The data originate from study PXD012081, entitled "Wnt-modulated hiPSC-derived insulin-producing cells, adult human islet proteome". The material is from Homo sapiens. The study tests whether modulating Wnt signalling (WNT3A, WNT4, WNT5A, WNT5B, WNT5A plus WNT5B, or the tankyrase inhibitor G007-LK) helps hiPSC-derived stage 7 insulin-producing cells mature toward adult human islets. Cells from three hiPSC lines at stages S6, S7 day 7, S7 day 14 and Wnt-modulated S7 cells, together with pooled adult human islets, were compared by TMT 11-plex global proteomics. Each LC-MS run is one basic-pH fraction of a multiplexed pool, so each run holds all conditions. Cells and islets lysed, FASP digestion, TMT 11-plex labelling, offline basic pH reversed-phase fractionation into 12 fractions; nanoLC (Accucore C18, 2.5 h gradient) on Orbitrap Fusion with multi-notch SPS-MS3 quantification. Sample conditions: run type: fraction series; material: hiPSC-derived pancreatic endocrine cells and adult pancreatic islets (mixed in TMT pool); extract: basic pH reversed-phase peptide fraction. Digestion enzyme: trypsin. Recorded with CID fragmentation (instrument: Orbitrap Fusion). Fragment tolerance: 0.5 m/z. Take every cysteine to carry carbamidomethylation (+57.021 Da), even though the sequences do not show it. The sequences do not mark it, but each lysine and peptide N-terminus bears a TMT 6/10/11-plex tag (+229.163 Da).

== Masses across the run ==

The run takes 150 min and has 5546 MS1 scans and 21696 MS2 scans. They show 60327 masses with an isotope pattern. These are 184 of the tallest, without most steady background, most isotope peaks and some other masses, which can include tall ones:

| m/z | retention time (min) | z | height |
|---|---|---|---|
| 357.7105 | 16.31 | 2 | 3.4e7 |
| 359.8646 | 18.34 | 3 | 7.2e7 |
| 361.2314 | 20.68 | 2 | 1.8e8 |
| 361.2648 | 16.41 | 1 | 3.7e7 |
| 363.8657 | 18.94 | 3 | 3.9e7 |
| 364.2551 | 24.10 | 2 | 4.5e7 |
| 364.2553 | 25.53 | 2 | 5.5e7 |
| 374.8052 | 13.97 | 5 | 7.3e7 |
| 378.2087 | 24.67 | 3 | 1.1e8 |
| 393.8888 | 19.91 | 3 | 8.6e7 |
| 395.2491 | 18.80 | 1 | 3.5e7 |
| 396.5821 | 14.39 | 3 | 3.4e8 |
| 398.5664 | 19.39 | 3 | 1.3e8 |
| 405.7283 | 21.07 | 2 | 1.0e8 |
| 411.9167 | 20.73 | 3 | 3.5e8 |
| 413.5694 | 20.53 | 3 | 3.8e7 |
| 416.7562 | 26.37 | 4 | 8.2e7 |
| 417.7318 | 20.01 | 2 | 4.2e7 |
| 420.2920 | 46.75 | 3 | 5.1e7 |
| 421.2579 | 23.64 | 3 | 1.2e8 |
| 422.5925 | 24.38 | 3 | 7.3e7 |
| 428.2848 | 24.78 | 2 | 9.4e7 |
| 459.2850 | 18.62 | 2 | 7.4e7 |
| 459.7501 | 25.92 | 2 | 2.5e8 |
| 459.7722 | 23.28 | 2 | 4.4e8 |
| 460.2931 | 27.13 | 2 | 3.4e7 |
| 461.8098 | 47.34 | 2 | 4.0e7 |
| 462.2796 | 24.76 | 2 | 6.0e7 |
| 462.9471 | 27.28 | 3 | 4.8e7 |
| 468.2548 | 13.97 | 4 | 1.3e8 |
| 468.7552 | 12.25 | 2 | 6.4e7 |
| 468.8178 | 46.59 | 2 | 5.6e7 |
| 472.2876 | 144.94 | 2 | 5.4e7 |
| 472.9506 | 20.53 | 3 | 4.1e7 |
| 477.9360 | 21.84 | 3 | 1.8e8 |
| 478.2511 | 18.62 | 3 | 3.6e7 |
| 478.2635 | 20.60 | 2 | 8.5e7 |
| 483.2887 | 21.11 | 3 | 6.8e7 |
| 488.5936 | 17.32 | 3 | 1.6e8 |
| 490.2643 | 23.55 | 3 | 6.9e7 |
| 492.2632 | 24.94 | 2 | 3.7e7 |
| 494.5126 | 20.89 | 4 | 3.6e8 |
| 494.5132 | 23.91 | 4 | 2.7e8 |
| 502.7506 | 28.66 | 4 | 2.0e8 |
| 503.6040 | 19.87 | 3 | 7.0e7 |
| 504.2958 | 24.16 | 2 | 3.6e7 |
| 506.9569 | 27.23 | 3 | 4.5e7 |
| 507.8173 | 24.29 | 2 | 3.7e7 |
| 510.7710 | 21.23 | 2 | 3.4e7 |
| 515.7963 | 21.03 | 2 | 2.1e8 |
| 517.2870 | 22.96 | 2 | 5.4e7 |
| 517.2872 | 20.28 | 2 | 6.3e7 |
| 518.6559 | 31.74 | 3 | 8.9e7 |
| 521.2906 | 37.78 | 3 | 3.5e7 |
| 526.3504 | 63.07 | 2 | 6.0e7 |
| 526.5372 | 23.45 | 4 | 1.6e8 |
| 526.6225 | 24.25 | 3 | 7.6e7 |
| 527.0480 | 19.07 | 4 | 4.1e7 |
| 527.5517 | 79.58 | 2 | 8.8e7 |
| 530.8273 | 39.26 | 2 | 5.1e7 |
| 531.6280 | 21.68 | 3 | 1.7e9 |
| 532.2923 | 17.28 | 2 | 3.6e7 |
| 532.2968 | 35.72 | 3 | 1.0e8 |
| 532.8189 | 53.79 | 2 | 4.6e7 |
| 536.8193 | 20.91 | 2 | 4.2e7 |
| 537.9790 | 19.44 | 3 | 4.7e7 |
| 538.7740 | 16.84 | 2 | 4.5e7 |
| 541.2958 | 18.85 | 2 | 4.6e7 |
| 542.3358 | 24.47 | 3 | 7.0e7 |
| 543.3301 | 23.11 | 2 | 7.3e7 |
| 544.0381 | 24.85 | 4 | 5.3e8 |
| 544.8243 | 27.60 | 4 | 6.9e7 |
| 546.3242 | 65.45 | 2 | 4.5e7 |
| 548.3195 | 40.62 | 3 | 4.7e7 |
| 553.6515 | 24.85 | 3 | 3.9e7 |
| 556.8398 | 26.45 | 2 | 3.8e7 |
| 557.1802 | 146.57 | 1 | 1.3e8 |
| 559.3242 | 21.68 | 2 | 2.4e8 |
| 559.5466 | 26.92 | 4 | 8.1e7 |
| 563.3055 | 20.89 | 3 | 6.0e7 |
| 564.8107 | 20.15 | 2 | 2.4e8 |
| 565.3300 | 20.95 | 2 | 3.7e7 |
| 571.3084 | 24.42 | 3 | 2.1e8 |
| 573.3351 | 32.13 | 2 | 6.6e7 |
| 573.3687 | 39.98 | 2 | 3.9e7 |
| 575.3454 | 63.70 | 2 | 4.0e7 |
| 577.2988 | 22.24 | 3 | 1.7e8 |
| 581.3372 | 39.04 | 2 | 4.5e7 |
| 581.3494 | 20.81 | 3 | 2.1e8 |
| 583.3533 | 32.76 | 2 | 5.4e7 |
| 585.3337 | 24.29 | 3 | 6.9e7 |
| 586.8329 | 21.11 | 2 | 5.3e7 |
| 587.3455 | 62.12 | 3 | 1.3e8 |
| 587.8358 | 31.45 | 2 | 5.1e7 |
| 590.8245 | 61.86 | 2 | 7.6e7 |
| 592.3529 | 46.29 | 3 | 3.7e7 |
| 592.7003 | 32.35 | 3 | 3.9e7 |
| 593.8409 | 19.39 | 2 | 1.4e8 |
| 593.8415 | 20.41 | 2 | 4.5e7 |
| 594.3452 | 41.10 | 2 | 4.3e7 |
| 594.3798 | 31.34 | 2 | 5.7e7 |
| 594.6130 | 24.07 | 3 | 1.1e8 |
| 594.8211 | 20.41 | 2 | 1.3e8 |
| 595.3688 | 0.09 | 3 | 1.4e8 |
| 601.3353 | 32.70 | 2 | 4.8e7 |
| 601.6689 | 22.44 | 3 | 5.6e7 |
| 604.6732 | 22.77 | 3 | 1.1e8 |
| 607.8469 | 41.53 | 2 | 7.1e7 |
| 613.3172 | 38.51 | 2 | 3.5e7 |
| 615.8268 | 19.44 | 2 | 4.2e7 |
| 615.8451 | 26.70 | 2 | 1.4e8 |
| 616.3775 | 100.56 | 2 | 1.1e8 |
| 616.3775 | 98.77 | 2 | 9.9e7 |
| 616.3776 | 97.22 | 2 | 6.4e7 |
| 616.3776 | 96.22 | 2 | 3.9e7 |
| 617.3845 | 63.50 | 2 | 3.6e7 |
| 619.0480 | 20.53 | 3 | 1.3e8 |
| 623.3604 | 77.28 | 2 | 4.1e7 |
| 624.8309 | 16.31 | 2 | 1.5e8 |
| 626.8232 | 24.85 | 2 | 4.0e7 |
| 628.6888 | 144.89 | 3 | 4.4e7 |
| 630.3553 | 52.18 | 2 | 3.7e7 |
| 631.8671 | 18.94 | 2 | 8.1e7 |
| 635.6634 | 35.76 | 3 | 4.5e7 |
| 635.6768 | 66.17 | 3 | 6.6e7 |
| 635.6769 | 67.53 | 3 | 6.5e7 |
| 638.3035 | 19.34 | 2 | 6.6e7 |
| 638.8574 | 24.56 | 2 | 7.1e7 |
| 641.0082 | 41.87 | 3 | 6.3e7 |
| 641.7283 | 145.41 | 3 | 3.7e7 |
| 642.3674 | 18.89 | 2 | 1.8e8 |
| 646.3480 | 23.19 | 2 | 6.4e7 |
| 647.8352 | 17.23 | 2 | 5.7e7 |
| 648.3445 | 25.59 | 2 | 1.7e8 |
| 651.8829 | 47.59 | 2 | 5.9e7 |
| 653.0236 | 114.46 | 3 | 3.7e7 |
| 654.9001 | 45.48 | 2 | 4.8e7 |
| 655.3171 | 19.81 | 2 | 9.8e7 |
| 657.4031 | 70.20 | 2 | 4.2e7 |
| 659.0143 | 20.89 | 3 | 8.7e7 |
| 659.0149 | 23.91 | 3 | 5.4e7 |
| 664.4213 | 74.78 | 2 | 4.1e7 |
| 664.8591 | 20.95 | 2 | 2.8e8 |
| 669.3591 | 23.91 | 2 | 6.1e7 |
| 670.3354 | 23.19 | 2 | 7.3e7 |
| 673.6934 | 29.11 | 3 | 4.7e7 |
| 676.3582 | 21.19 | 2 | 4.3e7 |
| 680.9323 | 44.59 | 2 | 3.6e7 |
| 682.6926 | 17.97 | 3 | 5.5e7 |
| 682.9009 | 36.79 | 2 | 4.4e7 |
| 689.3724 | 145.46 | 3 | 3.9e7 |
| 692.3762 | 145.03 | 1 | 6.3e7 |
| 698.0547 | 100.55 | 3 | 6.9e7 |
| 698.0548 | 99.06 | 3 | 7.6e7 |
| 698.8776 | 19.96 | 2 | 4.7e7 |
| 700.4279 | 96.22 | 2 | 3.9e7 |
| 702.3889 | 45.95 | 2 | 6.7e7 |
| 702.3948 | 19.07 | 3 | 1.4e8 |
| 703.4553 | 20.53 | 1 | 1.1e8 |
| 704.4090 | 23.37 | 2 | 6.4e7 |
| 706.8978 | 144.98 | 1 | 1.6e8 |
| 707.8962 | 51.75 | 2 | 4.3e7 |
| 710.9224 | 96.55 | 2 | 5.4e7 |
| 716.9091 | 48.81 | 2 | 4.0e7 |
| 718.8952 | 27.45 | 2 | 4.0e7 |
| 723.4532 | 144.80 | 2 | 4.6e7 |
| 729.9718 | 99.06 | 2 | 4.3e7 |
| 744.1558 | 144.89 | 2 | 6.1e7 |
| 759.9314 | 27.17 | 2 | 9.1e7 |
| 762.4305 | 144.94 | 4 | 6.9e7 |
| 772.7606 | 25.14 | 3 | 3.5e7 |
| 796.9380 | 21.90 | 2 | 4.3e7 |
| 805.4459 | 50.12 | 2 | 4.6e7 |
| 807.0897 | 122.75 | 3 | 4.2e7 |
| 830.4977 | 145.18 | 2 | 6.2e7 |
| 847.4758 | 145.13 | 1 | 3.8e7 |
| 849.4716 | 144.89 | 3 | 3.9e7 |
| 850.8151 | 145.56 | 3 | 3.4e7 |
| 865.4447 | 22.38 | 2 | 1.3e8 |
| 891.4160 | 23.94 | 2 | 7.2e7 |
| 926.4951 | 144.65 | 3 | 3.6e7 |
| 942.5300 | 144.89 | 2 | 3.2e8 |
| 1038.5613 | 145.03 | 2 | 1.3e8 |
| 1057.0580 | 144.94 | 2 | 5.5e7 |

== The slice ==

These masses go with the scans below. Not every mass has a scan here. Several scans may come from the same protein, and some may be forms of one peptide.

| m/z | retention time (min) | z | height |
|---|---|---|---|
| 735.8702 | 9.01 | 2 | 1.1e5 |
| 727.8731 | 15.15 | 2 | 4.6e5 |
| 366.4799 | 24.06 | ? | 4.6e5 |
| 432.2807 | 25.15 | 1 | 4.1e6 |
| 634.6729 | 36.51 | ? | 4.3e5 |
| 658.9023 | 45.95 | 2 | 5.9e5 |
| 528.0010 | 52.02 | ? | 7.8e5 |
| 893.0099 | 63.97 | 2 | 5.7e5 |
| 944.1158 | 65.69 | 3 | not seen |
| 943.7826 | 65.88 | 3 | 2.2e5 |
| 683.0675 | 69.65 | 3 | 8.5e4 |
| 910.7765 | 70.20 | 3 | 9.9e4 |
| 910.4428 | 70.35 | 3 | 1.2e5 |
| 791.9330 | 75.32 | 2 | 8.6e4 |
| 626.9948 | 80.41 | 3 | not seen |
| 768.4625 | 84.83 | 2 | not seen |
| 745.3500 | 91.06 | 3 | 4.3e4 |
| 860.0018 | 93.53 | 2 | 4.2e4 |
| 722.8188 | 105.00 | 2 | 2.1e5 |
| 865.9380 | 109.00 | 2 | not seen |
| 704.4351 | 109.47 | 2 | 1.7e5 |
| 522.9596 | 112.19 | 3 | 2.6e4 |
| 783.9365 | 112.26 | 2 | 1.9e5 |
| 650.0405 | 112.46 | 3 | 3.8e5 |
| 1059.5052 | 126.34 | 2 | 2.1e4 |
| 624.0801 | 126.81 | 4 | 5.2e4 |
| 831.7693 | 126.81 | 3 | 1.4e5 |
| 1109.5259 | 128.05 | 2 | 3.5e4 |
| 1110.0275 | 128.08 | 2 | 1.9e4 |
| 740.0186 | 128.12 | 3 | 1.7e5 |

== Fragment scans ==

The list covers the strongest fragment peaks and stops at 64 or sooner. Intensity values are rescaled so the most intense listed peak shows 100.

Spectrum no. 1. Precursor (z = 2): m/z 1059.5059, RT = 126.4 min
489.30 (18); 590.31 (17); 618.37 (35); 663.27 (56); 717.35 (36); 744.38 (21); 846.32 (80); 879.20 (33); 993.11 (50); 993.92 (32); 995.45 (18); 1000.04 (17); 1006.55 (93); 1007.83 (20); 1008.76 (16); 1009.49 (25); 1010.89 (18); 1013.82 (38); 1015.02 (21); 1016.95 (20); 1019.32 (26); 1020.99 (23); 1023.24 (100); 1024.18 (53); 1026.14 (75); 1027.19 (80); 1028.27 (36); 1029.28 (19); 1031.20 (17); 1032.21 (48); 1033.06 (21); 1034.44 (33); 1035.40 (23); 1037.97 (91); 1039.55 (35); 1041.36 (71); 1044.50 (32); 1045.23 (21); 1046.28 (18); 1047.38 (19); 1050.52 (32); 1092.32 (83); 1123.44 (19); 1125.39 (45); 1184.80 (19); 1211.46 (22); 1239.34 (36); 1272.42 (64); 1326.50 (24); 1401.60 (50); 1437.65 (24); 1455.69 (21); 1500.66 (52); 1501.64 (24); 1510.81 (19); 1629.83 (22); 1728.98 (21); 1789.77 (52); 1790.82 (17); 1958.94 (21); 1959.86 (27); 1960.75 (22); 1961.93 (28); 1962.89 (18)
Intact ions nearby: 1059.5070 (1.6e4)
Ranked matches: {"VCEVEFVFSEGSEASGR": "99%"}
Fragment ions: b7 = 1092.32, b5 = 846.32, y10 = 1026.14, y12 = 1272.42, y7 = 663.27, y16 = 1789.77, y14 = 1500.66, y13 = 1401.60, y11 = 1125.39, b4 = 717.35, b8 = 1239.34, b3 = 618.37, y9 = 879.20, precursor-18^2+ = 1050.52, b9 = 1326.50, b10-18 = 1437.65, y14 13C = 1501.64, y15 = 1629.83, a8 = 1211.46, b10 = 1455.69, b2 = 489.30, a3 = 590.31, y16 13C = 1790.82

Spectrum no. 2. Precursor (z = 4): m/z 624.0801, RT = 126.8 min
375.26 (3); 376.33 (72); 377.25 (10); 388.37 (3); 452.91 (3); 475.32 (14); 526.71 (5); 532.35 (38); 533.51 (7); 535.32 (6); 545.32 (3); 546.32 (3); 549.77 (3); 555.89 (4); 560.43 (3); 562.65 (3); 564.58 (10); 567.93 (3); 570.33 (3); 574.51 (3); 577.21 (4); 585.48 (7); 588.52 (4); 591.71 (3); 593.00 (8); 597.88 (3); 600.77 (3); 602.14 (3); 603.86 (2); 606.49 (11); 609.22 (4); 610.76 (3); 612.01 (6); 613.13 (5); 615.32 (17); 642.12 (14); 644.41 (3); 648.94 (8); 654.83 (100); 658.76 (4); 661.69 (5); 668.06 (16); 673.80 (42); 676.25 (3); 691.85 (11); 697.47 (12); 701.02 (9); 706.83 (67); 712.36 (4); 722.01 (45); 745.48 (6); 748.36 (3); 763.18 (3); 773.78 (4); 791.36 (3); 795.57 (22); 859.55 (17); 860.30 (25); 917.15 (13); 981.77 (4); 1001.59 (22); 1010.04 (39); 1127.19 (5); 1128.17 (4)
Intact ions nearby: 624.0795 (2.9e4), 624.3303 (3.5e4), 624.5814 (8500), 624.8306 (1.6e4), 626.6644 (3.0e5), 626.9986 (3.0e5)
Ranked matches: {"ANAAAYLQHLCFENEGVK": "99%"}
Fragment ions: y1 = 376.33, b11^2+ = 722.01, b16^2+ = 1010.04, y3 = 532.35, b13^2+ = 860.30, y11^2+ or b12^2+ = 795.57, y2 = 475.32, b10^2+ = 642.12, b14^2+ = 917.15, y8^2+ = 606.49, y1 13C = 377.25, y3 13C = 533.51, b9^2+ = 585.48, b6 = 791.36, y4-17 = 644.41

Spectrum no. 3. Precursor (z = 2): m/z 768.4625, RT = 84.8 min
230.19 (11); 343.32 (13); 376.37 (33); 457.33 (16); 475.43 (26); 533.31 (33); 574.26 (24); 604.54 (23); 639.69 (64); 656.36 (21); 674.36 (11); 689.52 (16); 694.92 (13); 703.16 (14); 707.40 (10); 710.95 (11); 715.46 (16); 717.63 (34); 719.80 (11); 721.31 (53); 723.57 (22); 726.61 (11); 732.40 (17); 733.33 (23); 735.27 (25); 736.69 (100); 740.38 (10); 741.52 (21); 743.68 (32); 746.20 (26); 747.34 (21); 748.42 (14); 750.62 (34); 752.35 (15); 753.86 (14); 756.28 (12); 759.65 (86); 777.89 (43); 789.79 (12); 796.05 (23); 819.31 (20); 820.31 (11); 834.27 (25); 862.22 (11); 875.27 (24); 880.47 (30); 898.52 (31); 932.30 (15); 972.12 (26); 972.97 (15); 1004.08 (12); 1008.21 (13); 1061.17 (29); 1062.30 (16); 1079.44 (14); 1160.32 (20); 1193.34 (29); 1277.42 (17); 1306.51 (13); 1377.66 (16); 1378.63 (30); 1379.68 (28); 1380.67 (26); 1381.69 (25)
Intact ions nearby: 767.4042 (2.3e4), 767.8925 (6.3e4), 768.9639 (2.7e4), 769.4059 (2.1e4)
Ranked matches: {"INAQYLEVK": "99%"}
Fragment ions: precursor-18^2+ = 759.65, y4 = 717.63, y1 = 376.37, y5 = 880.47, y2 = 475.43, y3 = 604.54, b4 = 656.36, b5 = 819.31, b2 = 457.33, y7 = 1079.44, b1 = 343.32, b5 13C = 820.31

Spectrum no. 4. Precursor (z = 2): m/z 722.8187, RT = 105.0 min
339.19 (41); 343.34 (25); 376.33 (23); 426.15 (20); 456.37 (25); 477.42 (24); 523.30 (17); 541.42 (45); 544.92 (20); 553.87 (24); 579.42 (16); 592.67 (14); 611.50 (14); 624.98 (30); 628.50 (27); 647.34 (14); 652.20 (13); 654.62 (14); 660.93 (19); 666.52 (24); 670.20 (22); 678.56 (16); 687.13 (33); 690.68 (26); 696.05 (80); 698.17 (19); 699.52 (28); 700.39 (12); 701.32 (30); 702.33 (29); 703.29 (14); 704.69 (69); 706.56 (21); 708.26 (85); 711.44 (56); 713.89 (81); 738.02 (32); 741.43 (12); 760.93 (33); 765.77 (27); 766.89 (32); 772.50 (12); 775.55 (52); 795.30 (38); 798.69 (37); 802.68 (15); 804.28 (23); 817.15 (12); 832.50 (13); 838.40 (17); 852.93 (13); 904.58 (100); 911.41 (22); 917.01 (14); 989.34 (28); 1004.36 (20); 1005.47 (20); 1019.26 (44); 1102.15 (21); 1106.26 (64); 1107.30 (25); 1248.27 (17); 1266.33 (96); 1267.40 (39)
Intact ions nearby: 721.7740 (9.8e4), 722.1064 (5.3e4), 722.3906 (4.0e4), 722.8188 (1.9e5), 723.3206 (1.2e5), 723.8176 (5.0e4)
Ranked matches: {"ILGDFEDSCC": "99%"}
Fragment ions: b6 = 904.58, precursor-18^2+ = 713.89, b5 = 775.55, y4 = 541.42, y2 = 339.19, y8 = 989.34, b4 = 628.50, b2 = 456.37, b1 = 343.34, y5 = 670.20, y3 = 426.15, y5-18 = 652.20, y6 = 817.15

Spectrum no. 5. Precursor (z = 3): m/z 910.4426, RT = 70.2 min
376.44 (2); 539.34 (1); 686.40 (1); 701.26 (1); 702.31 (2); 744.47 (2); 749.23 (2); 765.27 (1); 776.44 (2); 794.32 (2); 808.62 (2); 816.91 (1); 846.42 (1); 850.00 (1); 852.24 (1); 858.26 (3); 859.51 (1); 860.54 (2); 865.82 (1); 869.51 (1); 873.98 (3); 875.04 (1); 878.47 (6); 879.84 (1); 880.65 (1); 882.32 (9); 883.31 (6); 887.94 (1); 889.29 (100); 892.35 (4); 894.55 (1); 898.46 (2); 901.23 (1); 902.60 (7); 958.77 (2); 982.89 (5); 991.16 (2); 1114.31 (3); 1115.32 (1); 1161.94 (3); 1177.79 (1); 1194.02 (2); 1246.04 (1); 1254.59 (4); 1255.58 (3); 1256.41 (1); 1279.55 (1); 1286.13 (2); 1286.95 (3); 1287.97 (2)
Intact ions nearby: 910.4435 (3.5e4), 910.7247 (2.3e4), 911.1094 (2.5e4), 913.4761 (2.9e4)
Ranked matches: {"LMCDNAM[Oxidation]TYNRPDTVYYK": "60%", "LM[Oxidation]CDNAMTYNRPDTVYYK": "30%"}
The peaks do not settle the modification site.
Fragment ions (best match): y12-18^2+ = 889.29, y5 = 902.60, b11^2+ = 808.62, y14^2+ = 991.16

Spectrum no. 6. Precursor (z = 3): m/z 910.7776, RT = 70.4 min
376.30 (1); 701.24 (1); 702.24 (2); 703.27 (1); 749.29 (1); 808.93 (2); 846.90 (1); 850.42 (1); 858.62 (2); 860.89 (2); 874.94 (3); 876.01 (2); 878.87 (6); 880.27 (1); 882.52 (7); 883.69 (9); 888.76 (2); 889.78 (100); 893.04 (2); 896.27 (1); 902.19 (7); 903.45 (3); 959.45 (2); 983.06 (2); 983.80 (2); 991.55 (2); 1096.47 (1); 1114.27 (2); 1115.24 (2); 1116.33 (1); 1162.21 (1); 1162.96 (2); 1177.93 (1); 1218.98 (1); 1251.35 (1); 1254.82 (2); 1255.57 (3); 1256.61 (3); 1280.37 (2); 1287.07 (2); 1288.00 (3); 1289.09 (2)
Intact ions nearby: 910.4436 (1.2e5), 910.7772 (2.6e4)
Ranked matches: {"LMCDNAM[Oxidation]TYNRPDTVYYK picked at isotope +1": "30%", "LM[Oxidation]CDNAMTYNRPDTVYYK picked at isotope +1": "15%"}
The peaks do not settle the modification site.
Fragment ions (best match): y12-18^2+ = 889.78

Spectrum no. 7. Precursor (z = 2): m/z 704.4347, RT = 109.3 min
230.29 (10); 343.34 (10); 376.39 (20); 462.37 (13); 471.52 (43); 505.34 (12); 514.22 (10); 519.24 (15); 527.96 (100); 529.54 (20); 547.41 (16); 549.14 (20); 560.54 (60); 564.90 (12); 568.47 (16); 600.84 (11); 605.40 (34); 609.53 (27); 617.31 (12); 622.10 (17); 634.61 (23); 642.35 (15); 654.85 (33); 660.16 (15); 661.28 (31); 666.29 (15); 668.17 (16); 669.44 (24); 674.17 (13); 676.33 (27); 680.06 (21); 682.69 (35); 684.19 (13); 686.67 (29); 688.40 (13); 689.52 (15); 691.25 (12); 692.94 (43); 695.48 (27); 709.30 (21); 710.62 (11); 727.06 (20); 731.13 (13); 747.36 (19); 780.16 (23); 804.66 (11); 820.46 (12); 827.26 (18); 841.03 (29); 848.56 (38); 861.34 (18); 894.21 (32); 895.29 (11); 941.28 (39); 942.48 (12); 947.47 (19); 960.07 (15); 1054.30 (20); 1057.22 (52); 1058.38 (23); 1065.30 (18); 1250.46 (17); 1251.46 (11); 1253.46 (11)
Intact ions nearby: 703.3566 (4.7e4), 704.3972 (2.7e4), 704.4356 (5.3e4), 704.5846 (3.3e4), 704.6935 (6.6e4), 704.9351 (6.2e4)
Ranked matches: {"LGFSLTPSK": "99%"}
Fragment ions: y3 = 560.54, b6 = 848.56, y4 = 661.28, precursor-18^2+ = 695.48, b4 = 634.61, b3-18 = 529.54, y1 = 376.39, b5 = 747.36, b3 = 547.41, b1 = 343.34

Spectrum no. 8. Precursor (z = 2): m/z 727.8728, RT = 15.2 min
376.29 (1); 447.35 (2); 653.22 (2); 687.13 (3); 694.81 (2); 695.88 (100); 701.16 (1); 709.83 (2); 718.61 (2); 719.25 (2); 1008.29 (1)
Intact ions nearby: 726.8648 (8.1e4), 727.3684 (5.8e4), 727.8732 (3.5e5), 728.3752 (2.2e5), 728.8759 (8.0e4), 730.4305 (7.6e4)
Ranked matches: {"EMQM[Oxidation]NEAK": "50%", "EM[Oxidation]QMNEAK": "40%"}
The peaks do not settle the modification site.
Fragment ions (best match): y2 = 447.35, y1 = 376.29

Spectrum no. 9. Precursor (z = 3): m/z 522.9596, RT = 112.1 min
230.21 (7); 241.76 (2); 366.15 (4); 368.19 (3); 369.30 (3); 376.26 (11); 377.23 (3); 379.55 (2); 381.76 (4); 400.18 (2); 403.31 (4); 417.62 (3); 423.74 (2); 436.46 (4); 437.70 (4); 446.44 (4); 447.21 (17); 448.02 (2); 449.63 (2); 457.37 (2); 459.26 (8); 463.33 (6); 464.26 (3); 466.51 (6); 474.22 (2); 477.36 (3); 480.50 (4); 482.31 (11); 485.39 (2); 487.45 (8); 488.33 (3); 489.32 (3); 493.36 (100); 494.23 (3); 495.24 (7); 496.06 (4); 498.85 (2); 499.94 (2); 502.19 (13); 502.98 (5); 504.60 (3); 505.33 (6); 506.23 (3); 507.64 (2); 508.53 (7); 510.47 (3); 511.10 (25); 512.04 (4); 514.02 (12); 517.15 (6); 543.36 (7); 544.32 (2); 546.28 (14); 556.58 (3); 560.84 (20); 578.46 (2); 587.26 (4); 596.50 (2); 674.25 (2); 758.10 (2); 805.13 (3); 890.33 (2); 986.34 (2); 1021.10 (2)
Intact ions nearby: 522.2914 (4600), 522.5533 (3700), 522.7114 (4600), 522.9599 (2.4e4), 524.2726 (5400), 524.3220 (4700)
Ranked matches: {"LMEAMSEVKA": "90%"}
Fragment ions: b9^3+ = 493.36, b7^2+ = 511.10, b8^2+ = 560.84, y2 or y6^2+ = 447.21, y3 = 546.28, b7-18^2+ = 502.19, y5^2+ = 381.76, b4 = 674.25, b2 = 474.22

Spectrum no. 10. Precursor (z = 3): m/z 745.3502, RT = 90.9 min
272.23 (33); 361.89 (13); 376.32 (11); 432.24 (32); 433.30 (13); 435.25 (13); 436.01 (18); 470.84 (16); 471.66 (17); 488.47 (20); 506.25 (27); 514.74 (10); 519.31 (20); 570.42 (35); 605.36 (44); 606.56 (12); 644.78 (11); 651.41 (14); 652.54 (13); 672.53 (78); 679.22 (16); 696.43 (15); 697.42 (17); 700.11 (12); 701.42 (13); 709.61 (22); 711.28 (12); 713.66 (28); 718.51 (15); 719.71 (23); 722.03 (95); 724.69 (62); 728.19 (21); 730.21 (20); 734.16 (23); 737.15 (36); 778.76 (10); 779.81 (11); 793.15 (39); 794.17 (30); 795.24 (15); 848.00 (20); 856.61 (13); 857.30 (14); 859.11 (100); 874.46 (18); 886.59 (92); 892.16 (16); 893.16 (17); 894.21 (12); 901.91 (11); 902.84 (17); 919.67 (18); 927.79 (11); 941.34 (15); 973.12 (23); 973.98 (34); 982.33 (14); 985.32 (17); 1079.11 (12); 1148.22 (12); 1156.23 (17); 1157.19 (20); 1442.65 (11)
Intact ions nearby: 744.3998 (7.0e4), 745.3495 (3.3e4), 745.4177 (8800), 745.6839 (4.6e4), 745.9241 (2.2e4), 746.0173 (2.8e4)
Ranked matches: {"GGPPLAM[Oxidation]ASEWVNCSCPR": "99%"}
Fragment ions: y2 = 272.23, y3 = 432.24, b16-18^2+ = 973.12, y4 = 519.31, b15-18^2+ = 893.16, y5 = 679.22, b5 = 651.41, b15^2+ = 901.91, b13^2+ = 778.76

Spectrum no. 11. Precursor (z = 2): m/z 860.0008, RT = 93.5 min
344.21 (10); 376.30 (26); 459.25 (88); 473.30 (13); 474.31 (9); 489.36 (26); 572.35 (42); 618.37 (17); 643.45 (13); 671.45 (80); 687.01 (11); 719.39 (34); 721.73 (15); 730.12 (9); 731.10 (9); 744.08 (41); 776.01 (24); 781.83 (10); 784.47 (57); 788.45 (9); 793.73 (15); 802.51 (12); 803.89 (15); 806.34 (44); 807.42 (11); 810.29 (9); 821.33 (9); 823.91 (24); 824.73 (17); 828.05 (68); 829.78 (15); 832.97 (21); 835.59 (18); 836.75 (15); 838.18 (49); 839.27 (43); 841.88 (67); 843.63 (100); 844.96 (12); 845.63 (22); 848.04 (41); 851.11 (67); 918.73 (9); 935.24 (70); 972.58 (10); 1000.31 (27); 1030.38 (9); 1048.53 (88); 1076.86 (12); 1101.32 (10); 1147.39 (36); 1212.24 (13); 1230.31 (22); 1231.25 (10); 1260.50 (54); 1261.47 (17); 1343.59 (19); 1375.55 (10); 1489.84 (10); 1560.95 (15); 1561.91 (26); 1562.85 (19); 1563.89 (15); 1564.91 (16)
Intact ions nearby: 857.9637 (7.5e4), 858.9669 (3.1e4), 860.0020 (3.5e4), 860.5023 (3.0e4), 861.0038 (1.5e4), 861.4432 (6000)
Ranked matches: {"NDLVISETELK": "99%"}
Fragment ions: b2 = 459.25, y7 = 1048.53, b4 = 671.45, y6 = 935.24, precursor-18^2+ = 851.11, b5 = 784.47, y9 = 1260.50, b3 = 572.35, y8 = 1147.39, y4 = 719.39, b7 = 1000.31, y1 = 376.30, y2 = 489.36, b10 = 1343.59, y9 13C = 1261.47, y3 = 618.37, a4 = 643.45, y10 = 1375.55, b1 = 344.21

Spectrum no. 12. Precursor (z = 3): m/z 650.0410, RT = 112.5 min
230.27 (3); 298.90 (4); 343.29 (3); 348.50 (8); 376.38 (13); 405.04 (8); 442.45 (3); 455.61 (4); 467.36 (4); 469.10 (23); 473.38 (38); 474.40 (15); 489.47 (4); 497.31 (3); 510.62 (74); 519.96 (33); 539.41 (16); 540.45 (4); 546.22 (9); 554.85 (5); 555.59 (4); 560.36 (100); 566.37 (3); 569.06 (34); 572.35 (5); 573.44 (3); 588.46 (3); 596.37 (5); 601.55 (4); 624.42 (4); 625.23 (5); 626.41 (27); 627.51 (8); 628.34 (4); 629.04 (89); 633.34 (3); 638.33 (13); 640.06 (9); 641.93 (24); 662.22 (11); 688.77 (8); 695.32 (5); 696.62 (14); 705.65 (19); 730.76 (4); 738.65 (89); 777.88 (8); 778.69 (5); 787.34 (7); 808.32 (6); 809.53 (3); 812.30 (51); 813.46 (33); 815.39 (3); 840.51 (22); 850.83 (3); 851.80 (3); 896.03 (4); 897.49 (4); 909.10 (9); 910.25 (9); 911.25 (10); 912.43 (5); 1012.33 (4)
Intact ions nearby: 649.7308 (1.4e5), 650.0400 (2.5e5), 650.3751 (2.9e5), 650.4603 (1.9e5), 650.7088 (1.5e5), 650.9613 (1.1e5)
Ranked matches: {"AASHVLQTVWSYK": "99%"}
Fragment ions: b8-18^2+ = 510.62, y4 = 812.30, b9^2+ = 569.06, y4 13C = 813.46, y3 = 626.41, b7^2+ = 469.10, b11^2+ = 705.65, y2 = 539.41, b11-18^2+ = 696.62, y1 = 376.38, b10^2+ = 662.22, b12-18^2+ = 777.88, b4 = 596.37, b5 = 695.32, y2 13C = 540.45

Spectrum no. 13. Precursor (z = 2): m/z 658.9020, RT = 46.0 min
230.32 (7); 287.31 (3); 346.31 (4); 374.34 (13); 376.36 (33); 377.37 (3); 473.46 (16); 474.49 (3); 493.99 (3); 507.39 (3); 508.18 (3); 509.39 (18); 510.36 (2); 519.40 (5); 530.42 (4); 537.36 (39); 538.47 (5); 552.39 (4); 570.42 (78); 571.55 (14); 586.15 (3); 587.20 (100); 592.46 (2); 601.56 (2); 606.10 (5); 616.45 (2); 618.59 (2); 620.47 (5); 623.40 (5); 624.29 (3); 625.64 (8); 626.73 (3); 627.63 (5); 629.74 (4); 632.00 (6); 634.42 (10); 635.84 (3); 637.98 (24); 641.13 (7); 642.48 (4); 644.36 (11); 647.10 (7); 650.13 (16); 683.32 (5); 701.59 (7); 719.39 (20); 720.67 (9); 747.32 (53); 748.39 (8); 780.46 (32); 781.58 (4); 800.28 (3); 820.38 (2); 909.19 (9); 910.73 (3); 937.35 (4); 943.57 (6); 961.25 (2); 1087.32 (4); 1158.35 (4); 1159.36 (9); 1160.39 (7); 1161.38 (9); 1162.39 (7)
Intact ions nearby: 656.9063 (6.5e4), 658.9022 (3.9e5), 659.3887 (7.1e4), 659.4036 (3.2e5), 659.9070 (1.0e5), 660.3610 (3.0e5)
Ranked matches: {"GSYPLPPK": "99%"}
Fragment ions: y3 = 570.42, b5 = 747.32, b3 = 537.36, y1 = 376.36, y5 = 780.46, a3 = 509.39, y2 = 473.46, precursor-18^2+ = 650.13, y3 13C = 571.55, b2 = 374.34, b4 = 634.42, b5 13C = 748.39, y6 = 943.57, b3-18 = 519.40, b3 13C = 538.47, y3-18 = 552.39, y5 13C = 781.58, a2 = 346.31, b1 = 287.31, y1 13C = 377.37, y2 13C = 474.49, b4-18 = 616.45

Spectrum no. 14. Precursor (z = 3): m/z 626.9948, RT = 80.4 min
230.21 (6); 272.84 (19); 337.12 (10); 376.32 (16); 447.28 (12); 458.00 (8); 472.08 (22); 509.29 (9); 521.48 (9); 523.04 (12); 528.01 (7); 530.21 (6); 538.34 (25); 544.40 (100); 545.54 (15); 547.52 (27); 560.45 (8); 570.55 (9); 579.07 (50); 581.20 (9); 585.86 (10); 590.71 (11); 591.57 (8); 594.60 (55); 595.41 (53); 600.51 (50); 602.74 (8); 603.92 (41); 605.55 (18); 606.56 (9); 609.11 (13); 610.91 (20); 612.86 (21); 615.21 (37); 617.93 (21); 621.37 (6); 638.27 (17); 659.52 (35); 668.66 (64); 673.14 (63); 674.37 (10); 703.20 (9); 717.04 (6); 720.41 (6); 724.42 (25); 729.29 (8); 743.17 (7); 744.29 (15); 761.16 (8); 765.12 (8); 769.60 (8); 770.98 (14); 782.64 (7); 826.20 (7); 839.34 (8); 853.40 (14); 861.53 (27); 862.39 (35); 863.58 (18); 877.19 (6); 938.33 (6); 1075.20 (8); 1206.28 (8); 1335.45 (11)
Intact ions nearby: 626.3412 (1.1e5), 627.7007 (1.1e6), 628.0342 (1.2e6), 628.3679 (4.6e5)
Ranked matches: {"DGVMEMNSIEPAK": "90%"}
Fragment ions: y3 = 544.40, b10^2+ = 668.66, y4 = 673.14, b9^2+ = 603.92, b10-18^2+ = 659.52, b8^2+ = 547.52, b8-18^2+ = 538.34, y3^2+ = 272.84, y1 = 376.32, y3 13C = 545.54, y2 = 447.28, b10 = 1335.45, b5 = 761.16, b11^2+ = 717.04, precursor-18^3+ = 621.37

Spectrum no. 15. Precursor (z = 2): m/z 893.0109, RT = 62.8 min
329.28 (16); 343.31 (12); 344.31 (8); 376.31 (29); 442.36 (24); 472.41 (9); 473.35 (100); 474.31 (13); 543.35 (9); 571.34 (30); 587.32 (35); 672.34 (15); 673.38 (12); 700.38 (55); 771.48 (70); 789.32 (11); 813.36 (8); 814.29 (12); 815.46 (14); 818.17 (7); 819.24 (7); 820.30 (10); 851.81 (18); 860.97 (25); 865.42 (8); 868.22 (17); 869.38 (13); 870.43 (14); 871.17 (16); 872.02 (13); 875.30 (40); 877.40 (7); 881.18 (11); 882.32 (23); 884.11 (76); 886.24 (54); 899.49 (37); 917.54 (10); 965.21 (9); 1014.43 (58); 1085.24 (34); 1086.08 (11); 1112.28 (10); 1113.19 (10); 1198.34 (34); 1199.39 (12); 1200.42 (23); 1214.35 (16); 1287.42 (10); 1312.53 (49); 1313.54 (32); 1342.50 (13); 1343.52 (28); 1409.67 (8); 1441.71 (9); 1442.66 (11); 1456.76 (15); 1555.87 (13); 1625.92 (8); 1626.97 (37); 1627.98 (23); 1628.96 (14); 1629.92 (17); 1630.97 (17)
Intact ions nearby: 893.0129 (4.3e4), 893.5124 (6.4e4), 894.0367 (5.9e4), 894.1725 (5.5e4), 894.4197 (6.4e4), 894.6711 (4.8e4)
Ranked matches: {"VLEEAN[Deamidated]QAINPK": "98%"}
Fragment ions: y2 = 473.35, precursor-18^2+ = 884.11, y5 or b5 = 771.48, y7 or b7 = 1014.43, y4 or b4 = 700.38, b6 = 886.24, b10 = 1312.53, y6 = 899.49, y3 = 587.32, y8 or b8 = 1085.24, b9 = 1198.34, b10 13C = 1313.54, b3 = 571.34, y1 = 376.31, y10 = 1343.52, b2 = 442.36, y9 = 1214.35, b1 = 329.28, a4 or y10^2+ = 672.34, y11 = 1456.76, y2 13C = 474.31, b9 13C = 1199.39, a3 or y8^2+ = 543.35, b11 = 1409.67

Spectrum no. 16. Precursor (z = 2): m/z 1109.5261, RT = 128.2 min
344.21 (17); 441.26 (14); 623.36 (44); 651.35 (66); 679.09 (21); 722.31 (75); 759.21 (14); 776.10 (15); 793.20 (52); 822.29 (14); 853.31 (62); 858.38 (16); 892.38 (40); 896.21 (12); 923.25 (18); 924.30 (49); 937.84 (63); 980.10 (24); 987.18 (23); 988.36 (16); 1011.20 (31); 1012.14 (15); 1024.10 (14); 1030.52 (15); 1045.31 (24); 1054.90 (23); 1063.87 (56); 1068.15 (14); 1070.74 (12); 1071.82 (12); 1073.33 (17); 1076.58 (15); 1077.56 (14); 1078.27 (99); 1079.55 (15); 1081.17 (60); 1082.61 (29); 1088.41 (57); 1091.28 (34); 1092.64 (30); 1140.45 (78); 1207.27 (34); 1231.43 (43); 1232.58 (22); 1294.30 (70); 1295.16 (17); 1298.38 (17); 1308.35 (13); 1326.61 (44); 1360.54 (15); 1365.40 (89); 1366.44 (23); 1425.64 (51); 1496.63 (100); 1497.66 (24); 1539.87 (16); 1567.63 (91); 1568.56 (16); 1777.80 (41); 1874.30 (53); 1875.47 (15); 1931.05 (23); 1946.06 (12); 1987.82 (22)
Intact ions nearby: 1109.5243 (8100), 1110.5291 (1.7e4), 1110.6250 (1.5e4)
Ranked matches: {"GGPPLAMASEWVNCSCPR": "99%"}
Fragment ions: y12 = 1496.63, y8 = 1078.27, y13 = 1567.63, y11 = 1365.40, b10 = 1140.45, b6 = 722.31, y10 = 1294.30, b5 = 651.35, y16^2+ = 937.84, b7 = 853.31, y6 = 793.20, b12 = 1425.64, b8 = 924.30, b11 = 1326.61, a5 = 623.36, y15 = 1777.80, y7 = 892.38, y9 = 1207.27, b9 = 1011.20, y12 13C = 1497.66, y11 13C = 1366.44, y5 = 679.09, b2 = 344.21, y10 13C = 1295.16, b13 = 1539.87, y13 13C = 1568.56, y6-17 = 776.10, b9 13C = 1012.14, b3 = 441.26, b11-18 = 1308.35, a8 = 896.21

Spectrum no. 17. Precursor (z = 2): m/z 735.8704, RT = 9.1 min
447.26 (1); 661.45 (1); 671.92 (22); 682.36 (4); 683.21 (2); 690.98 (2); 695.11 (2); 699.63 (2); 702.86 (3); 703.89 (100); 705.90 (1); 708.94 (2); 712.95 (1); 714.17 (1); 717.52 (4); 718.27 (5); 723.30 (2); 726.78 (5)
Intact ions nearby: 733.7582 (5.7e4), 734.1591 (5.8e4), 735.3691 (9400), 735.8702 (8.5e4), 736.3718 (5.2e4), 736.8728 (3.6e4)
Ranked matches: {"EM[Oxidation]QM[Oxidation]NEAK": "60%"}
Fragment ions: precursor-18^2+ = 726.78

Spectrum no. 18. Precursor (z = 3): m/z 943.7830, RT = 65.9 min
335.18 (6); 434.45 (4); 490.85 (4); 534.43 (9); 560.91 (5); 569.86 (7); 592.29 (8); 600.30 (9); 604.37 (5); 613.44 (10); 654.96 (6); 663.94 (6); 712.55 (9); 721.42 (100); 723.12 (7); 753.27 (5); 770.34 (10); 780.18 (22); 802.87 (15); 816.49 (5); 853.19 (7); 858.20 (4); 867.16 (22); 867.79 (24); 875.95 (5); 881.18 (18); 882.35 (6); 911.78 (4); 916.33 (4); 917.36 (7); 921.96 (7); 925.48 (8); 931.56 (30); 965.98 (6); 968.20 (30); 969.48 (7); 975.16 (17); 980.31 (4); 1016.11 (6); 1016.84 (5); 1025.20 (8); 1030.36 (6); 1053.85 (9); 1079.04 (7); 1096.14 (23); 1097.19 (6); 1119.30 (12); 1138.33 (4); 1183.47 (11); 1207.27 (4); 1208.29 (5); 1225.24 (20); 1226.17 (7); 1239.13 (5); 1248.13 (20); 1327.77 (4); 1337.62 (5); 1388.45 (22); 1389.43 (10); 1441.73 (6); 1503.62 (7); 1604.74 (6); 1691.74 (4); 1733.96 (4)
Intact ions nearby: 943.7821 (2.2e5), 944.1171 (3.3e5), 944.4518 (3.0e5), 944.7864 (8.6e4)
Ranked matches: {"VRDGLPLSASTDYEQSTGMQECR": "99%"}
Fragment ions: b12^2+ = 721.42, b15^2+ = 931.56, y8 = 968.20, b14^2+ = 867.79, y9 = 1096.14, y11 = 1388.45, y6 = 780.18, b21^2+ = 1248.13, y10 = 1225.24, y7 = 881.18, b16^2+ = 975.16, y13^2+ or b13^2+ = 802.87, b19^2+ = 1119.30, b20^2+ = 1183.47, b5 = 770.34, y11 13C = 1389.43, b10^2+ or y10^2+ = 613.44, b8^2+ = 534.43, b3 = 600.30, b18^2+ = 1053.85, y4 = 592.29, y16^2+ = 925.48, y5 = 723.12, b9^2+ = 569.86, y12 = 1503.62, y10 13C = 1226.17, b13 = 1604.74, y9 13C = 1097.19, b16-18^2+ = 965.98, y7 13C = 882.35, y2 = 335.18, b12 = 1441.73, y18^2+ = 1030.36, b11^2+ = 663.94, b5-17 = 753.27, y10-17 = 1208.29, b21-18^2+ = 1239.13, b7^2+ = 490.85, b7 = 980.31, y16-18^2+ = 916.33, y10-18 = 1207.27

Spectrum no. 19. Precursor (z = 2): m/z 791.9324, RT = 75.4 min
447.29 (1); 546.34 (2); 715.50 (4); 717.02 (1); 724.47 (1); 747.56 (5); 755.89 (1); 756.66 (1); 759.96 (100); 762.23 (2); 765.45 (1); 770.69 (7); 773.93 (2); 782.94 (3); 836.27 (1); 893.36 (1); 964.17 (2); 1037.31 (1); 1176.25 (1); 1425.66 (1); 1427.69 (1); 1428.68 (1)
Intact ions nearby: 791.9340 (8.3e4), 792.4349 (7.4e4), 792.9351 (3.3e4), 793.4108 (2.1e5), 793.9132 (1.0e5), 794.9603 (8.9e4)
Ranked matches: {"LM[Oxidation]EAMSEVKA": "85%", "LMEAM[Oxidation]SEVKA": "5%"}
The peaks do not settle the modification site.
Fragment ions (best match): b9^2+ = 747.56, precursor-18^2+ = 782.94, y5 = 762.23, y3 = 546.34, b7 = 1037.31

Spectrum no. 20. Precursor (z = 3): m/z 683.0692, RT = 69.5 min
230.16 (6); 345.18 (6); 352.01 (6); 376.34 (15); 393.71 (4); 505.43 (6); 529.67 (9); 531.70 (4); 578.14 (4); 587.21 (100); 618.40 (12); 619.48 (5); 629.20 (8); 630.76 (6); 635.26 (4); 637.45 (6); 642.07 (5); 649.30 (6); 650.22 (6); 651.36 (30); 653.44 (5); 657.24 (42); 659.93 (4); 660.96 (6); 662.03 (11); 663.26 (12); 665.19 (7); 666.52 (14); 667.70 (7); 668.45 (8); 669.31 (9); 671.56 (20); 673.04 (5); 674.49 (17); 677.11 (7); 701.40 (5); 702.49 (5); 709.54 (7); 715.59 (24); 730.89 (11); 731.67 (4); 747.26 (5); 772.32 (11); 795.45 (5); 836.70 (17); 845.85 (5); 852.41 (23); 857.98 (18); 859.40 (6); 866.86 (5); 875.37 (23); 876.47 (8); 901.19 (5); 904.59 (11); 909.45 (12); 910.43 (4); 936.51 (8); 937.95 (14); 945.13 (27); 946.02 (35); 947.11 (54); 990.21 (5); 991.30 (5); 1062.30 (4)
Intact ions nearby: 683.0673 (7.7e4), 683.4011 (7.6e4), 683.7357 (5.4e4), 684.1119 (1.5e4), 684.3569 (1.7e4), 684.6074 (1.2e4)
Ranked matches: {"DLEIKDQEIEK": "99%"}
Fragment ions: b3 or b6^2+ = 587.21, b7^2+ = 651.36, b8^2+ = 715.59, y5 = 875.37, y10^2+ = 852.41, b10^2+ = 836.70, y7^2+ = 674.49, y1 = 376.34, y3 = 618.40, y8^2+ = 730.89, b9^2+ = 772.32, b5^2+ = 529.67, y5 13C = 876.47, y2 = 505.43, b1 = 345.18, y4 = 747.26, y9^2+ = 795.45, y3 13C = 619.48

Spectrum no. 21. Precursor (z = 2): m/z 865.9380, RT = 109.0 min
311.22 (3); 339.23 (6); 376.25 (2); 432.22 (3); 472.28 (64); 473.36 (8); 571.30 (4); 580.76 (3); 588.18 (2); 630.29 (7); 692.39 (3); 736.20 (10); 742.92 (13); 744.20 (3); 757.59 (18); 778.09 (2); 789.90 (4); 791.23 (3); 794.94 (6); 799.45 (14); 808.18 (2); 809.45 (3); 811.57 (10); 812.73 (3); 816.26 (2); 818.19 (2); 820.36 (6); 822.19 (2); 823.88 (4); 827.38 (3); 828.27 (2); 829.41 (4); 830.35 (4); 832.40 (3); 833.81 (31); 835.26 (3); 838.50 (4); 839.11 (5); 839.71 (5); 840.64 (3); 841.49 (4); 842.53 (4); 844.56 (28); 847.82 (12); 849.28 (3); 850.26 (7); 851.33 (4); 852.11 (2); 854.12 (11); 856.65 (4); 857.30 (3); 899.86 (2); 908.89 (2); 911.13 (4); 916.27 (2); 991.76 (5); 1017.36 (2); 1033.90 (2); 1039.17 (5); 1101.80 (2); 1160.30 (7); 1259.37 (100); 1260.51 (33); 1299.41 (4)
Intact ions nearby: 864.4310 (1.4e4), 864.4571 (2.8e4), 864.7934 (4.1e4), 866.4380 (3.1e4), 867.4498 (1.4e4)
Ranked matches: {"MAPYQGPDAVPGALD": "99%"}
Fragment ions: b10 = 1259.37, y5 = 472.28, b10 13C = 1260.51, y9 = 854.12, y5 13C = 473.36, b9 = 1160.30, b5 = 820.36, y11 = 1039.17, y13 = 1299.41, y6 = 571.30, y10 = 911.13, a6 = 849.28, b2 = 432.22

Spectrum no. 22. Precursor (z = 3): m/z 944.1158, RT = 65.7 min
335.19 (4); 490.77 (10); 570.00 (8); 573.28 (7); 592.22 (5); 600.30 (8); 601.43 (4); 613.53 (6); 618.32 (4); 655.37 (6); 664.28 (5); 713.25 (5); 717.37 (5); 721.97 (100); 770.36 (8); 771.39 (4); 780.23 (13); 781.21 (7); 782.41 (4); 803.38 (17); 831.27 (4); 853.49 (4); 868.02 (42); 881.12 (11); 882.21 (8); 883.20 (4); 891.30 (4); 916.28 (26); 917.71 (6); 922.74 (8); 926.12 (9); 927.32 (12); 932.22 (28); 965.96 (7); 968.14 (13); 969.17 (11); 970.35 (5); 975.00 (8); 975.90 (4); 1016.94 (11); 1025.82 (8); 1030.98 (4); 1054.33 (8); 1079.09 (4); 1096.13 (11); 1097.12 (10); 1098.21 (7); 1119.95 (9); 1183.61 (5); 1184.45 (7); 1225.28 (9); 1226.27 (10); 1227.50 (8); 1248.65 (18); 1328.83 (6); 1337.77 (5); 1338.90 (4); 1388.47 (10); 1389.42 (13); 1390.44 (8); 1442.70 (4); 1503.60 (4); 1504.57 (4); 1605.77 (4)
Ranked matches: no peptide assigned

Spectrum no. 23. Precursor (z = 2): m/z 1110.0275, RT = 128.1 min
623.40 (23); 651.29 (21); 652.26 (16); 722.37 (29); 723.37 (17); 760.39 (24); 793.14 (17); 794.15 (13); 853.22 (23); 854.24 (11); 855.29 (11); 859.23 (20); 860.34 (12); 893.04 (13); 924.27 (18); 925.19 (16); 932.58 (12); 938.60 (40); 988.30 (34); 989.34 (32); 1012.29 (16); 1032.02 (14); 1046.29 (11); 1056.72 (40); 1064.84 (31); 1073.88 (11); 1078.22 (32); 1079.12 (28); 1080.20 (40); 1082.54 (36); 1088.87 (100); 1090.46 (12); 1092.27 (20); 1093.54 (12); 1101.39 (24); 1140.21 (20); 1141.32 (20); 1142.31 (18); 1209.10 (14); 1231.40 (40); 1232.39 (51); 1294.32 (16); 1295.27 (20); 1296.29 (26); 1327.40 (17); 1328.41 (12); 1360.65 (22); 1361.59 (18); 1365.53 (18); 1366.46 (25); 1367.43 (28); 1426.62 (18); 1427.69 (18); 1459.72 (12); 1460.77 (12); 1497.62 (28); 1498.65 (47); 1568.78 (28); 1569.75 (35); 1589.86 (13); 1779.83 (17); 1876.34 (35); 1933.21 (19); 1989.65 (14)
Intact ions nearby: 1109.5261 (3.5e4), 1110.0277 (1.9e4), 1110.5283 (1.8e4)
Ranked matches: {"GGPPLAMASEWVNCSCPR picked at isotope +1": "35%", "GGPPLAMASEWVN[Deamidated]CSCPR": "5%"}
Deamidation and a 13C precursor both add about 1 Da.
Fragment ions (best match): y8 = 1078.22, b6 = 722.37, b7 = 853.22, b5 = 651.29, y11 = 1365.53, b8 = 924.27, y6 = 793.14, b6 13C = 723.37, y10 = 1294.32, b7 13C = 854.24

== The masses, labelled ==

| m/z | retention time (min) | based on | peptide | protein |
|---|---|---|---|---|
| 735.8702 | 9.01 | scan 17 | EM[Oxidation]QM[Oxidation]NEAK (uncertain) | ATG16L1, if the peptide is right |
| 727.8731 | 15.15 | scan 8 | EMQM[Oxidation]NEAK (site uncertain) | ATG16L1 |
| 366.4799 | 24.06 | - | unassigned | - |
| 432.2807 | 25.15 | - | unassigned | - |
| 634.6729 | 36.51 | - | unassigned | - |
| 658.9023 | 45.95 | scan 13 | GSYPLPPK | GALC |
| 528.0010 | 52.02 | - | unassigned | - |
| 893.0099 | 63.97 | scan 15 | VLEEAN[Deamidated]QAINPK | DDX17 |
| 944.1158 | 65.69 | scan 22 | unassigned | - |
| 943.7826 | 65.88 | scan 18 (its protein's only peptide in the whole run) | VRDGLPLSASTDYEQSTGMQECR | SEC22A (rests on one peptide) |
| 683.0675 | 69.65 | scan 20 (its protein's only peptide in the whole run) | DLEIKDQEIEK | SDCCAG8 (rests on one peptide) |
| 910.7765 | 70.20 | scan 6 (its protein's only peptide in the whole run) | LMCDNAM[Oxidation]TYNRPDTVYYK picked at isotope +1 (only a guess) | BRD9, if the peptide is right (rests on one peptide) |
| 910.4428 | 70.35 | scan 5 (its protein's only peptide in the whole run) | LMCDNAM[Oxidation]TYNRPDTVYYK (site uncertain) | BRD9 (rests on one peptide) |
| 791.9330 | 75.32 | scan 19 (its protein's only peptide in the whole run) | LM[Oxidation]EAMSEVKA (site uncertain) | VPS33B (rests on one peptide) |
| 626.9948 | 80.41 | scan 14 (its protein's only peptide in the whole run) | DGVMEMNSIEPAK | SLC2A3 (rests on one peptide) |
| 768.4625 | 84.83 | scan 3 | INAQYLEVK | HAUS4 |
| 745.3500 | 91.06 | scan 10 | GGPPLAM[Oxidation]ASEWVNCSCPR | LARS2 |
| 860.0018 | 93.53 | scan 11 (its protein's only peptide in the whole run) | NDLVISETELK | CAP2 (rests on one peptide) |
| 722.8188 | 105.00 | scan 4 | ILGDFEDSCC | FHIP1A |
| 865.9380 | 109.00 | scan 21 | MAPYQGPDAVPGALD | ACTN4 |
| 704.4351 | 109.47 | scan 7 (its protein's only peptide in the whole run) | LGFSLTPSK | COIL (rests on one peptide) |
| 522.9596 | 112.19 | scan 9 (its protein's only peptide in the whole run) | LMEAMSEVKA | VPS33B (rests on one peptide) |
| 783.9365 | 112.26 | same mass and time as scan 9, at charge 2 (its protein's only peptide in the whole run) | LMEAMSEVKA | VPS33B (rests on one peptide) |
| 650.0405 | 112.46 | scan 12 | AASHVLQTVWSYK | ARVCF |
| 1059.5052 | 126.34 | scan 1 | VCEVEFVFSEGSEASGR | LRWD1 |
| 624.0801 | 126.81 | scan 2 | ANAAAYLQHLCFENEGVK | ARVCF |
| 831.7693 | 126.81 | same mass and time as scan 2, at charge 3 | ANAAAYLQHLCFENEGVK | ARVCF |
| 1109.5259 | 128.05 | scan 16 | GGPPLAMASEWVNCSCPR | LARS2 |
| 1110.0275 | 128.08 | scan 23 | GGPPLAMASEWVNCSCPR picked at isotope +1 (only a guess) | LARS2, if the peptide is right |
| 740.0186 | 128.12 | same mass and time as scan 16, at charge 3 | GGPPLAMASEWVNCSCPR | LARS2 |

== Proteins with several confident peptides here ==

- Scans 2 and 12: 2 peptides of Splicing regulator ARVCF (ARVCF, O00192). These scans cover residues 376-393 and 821-833 of its 962 residues.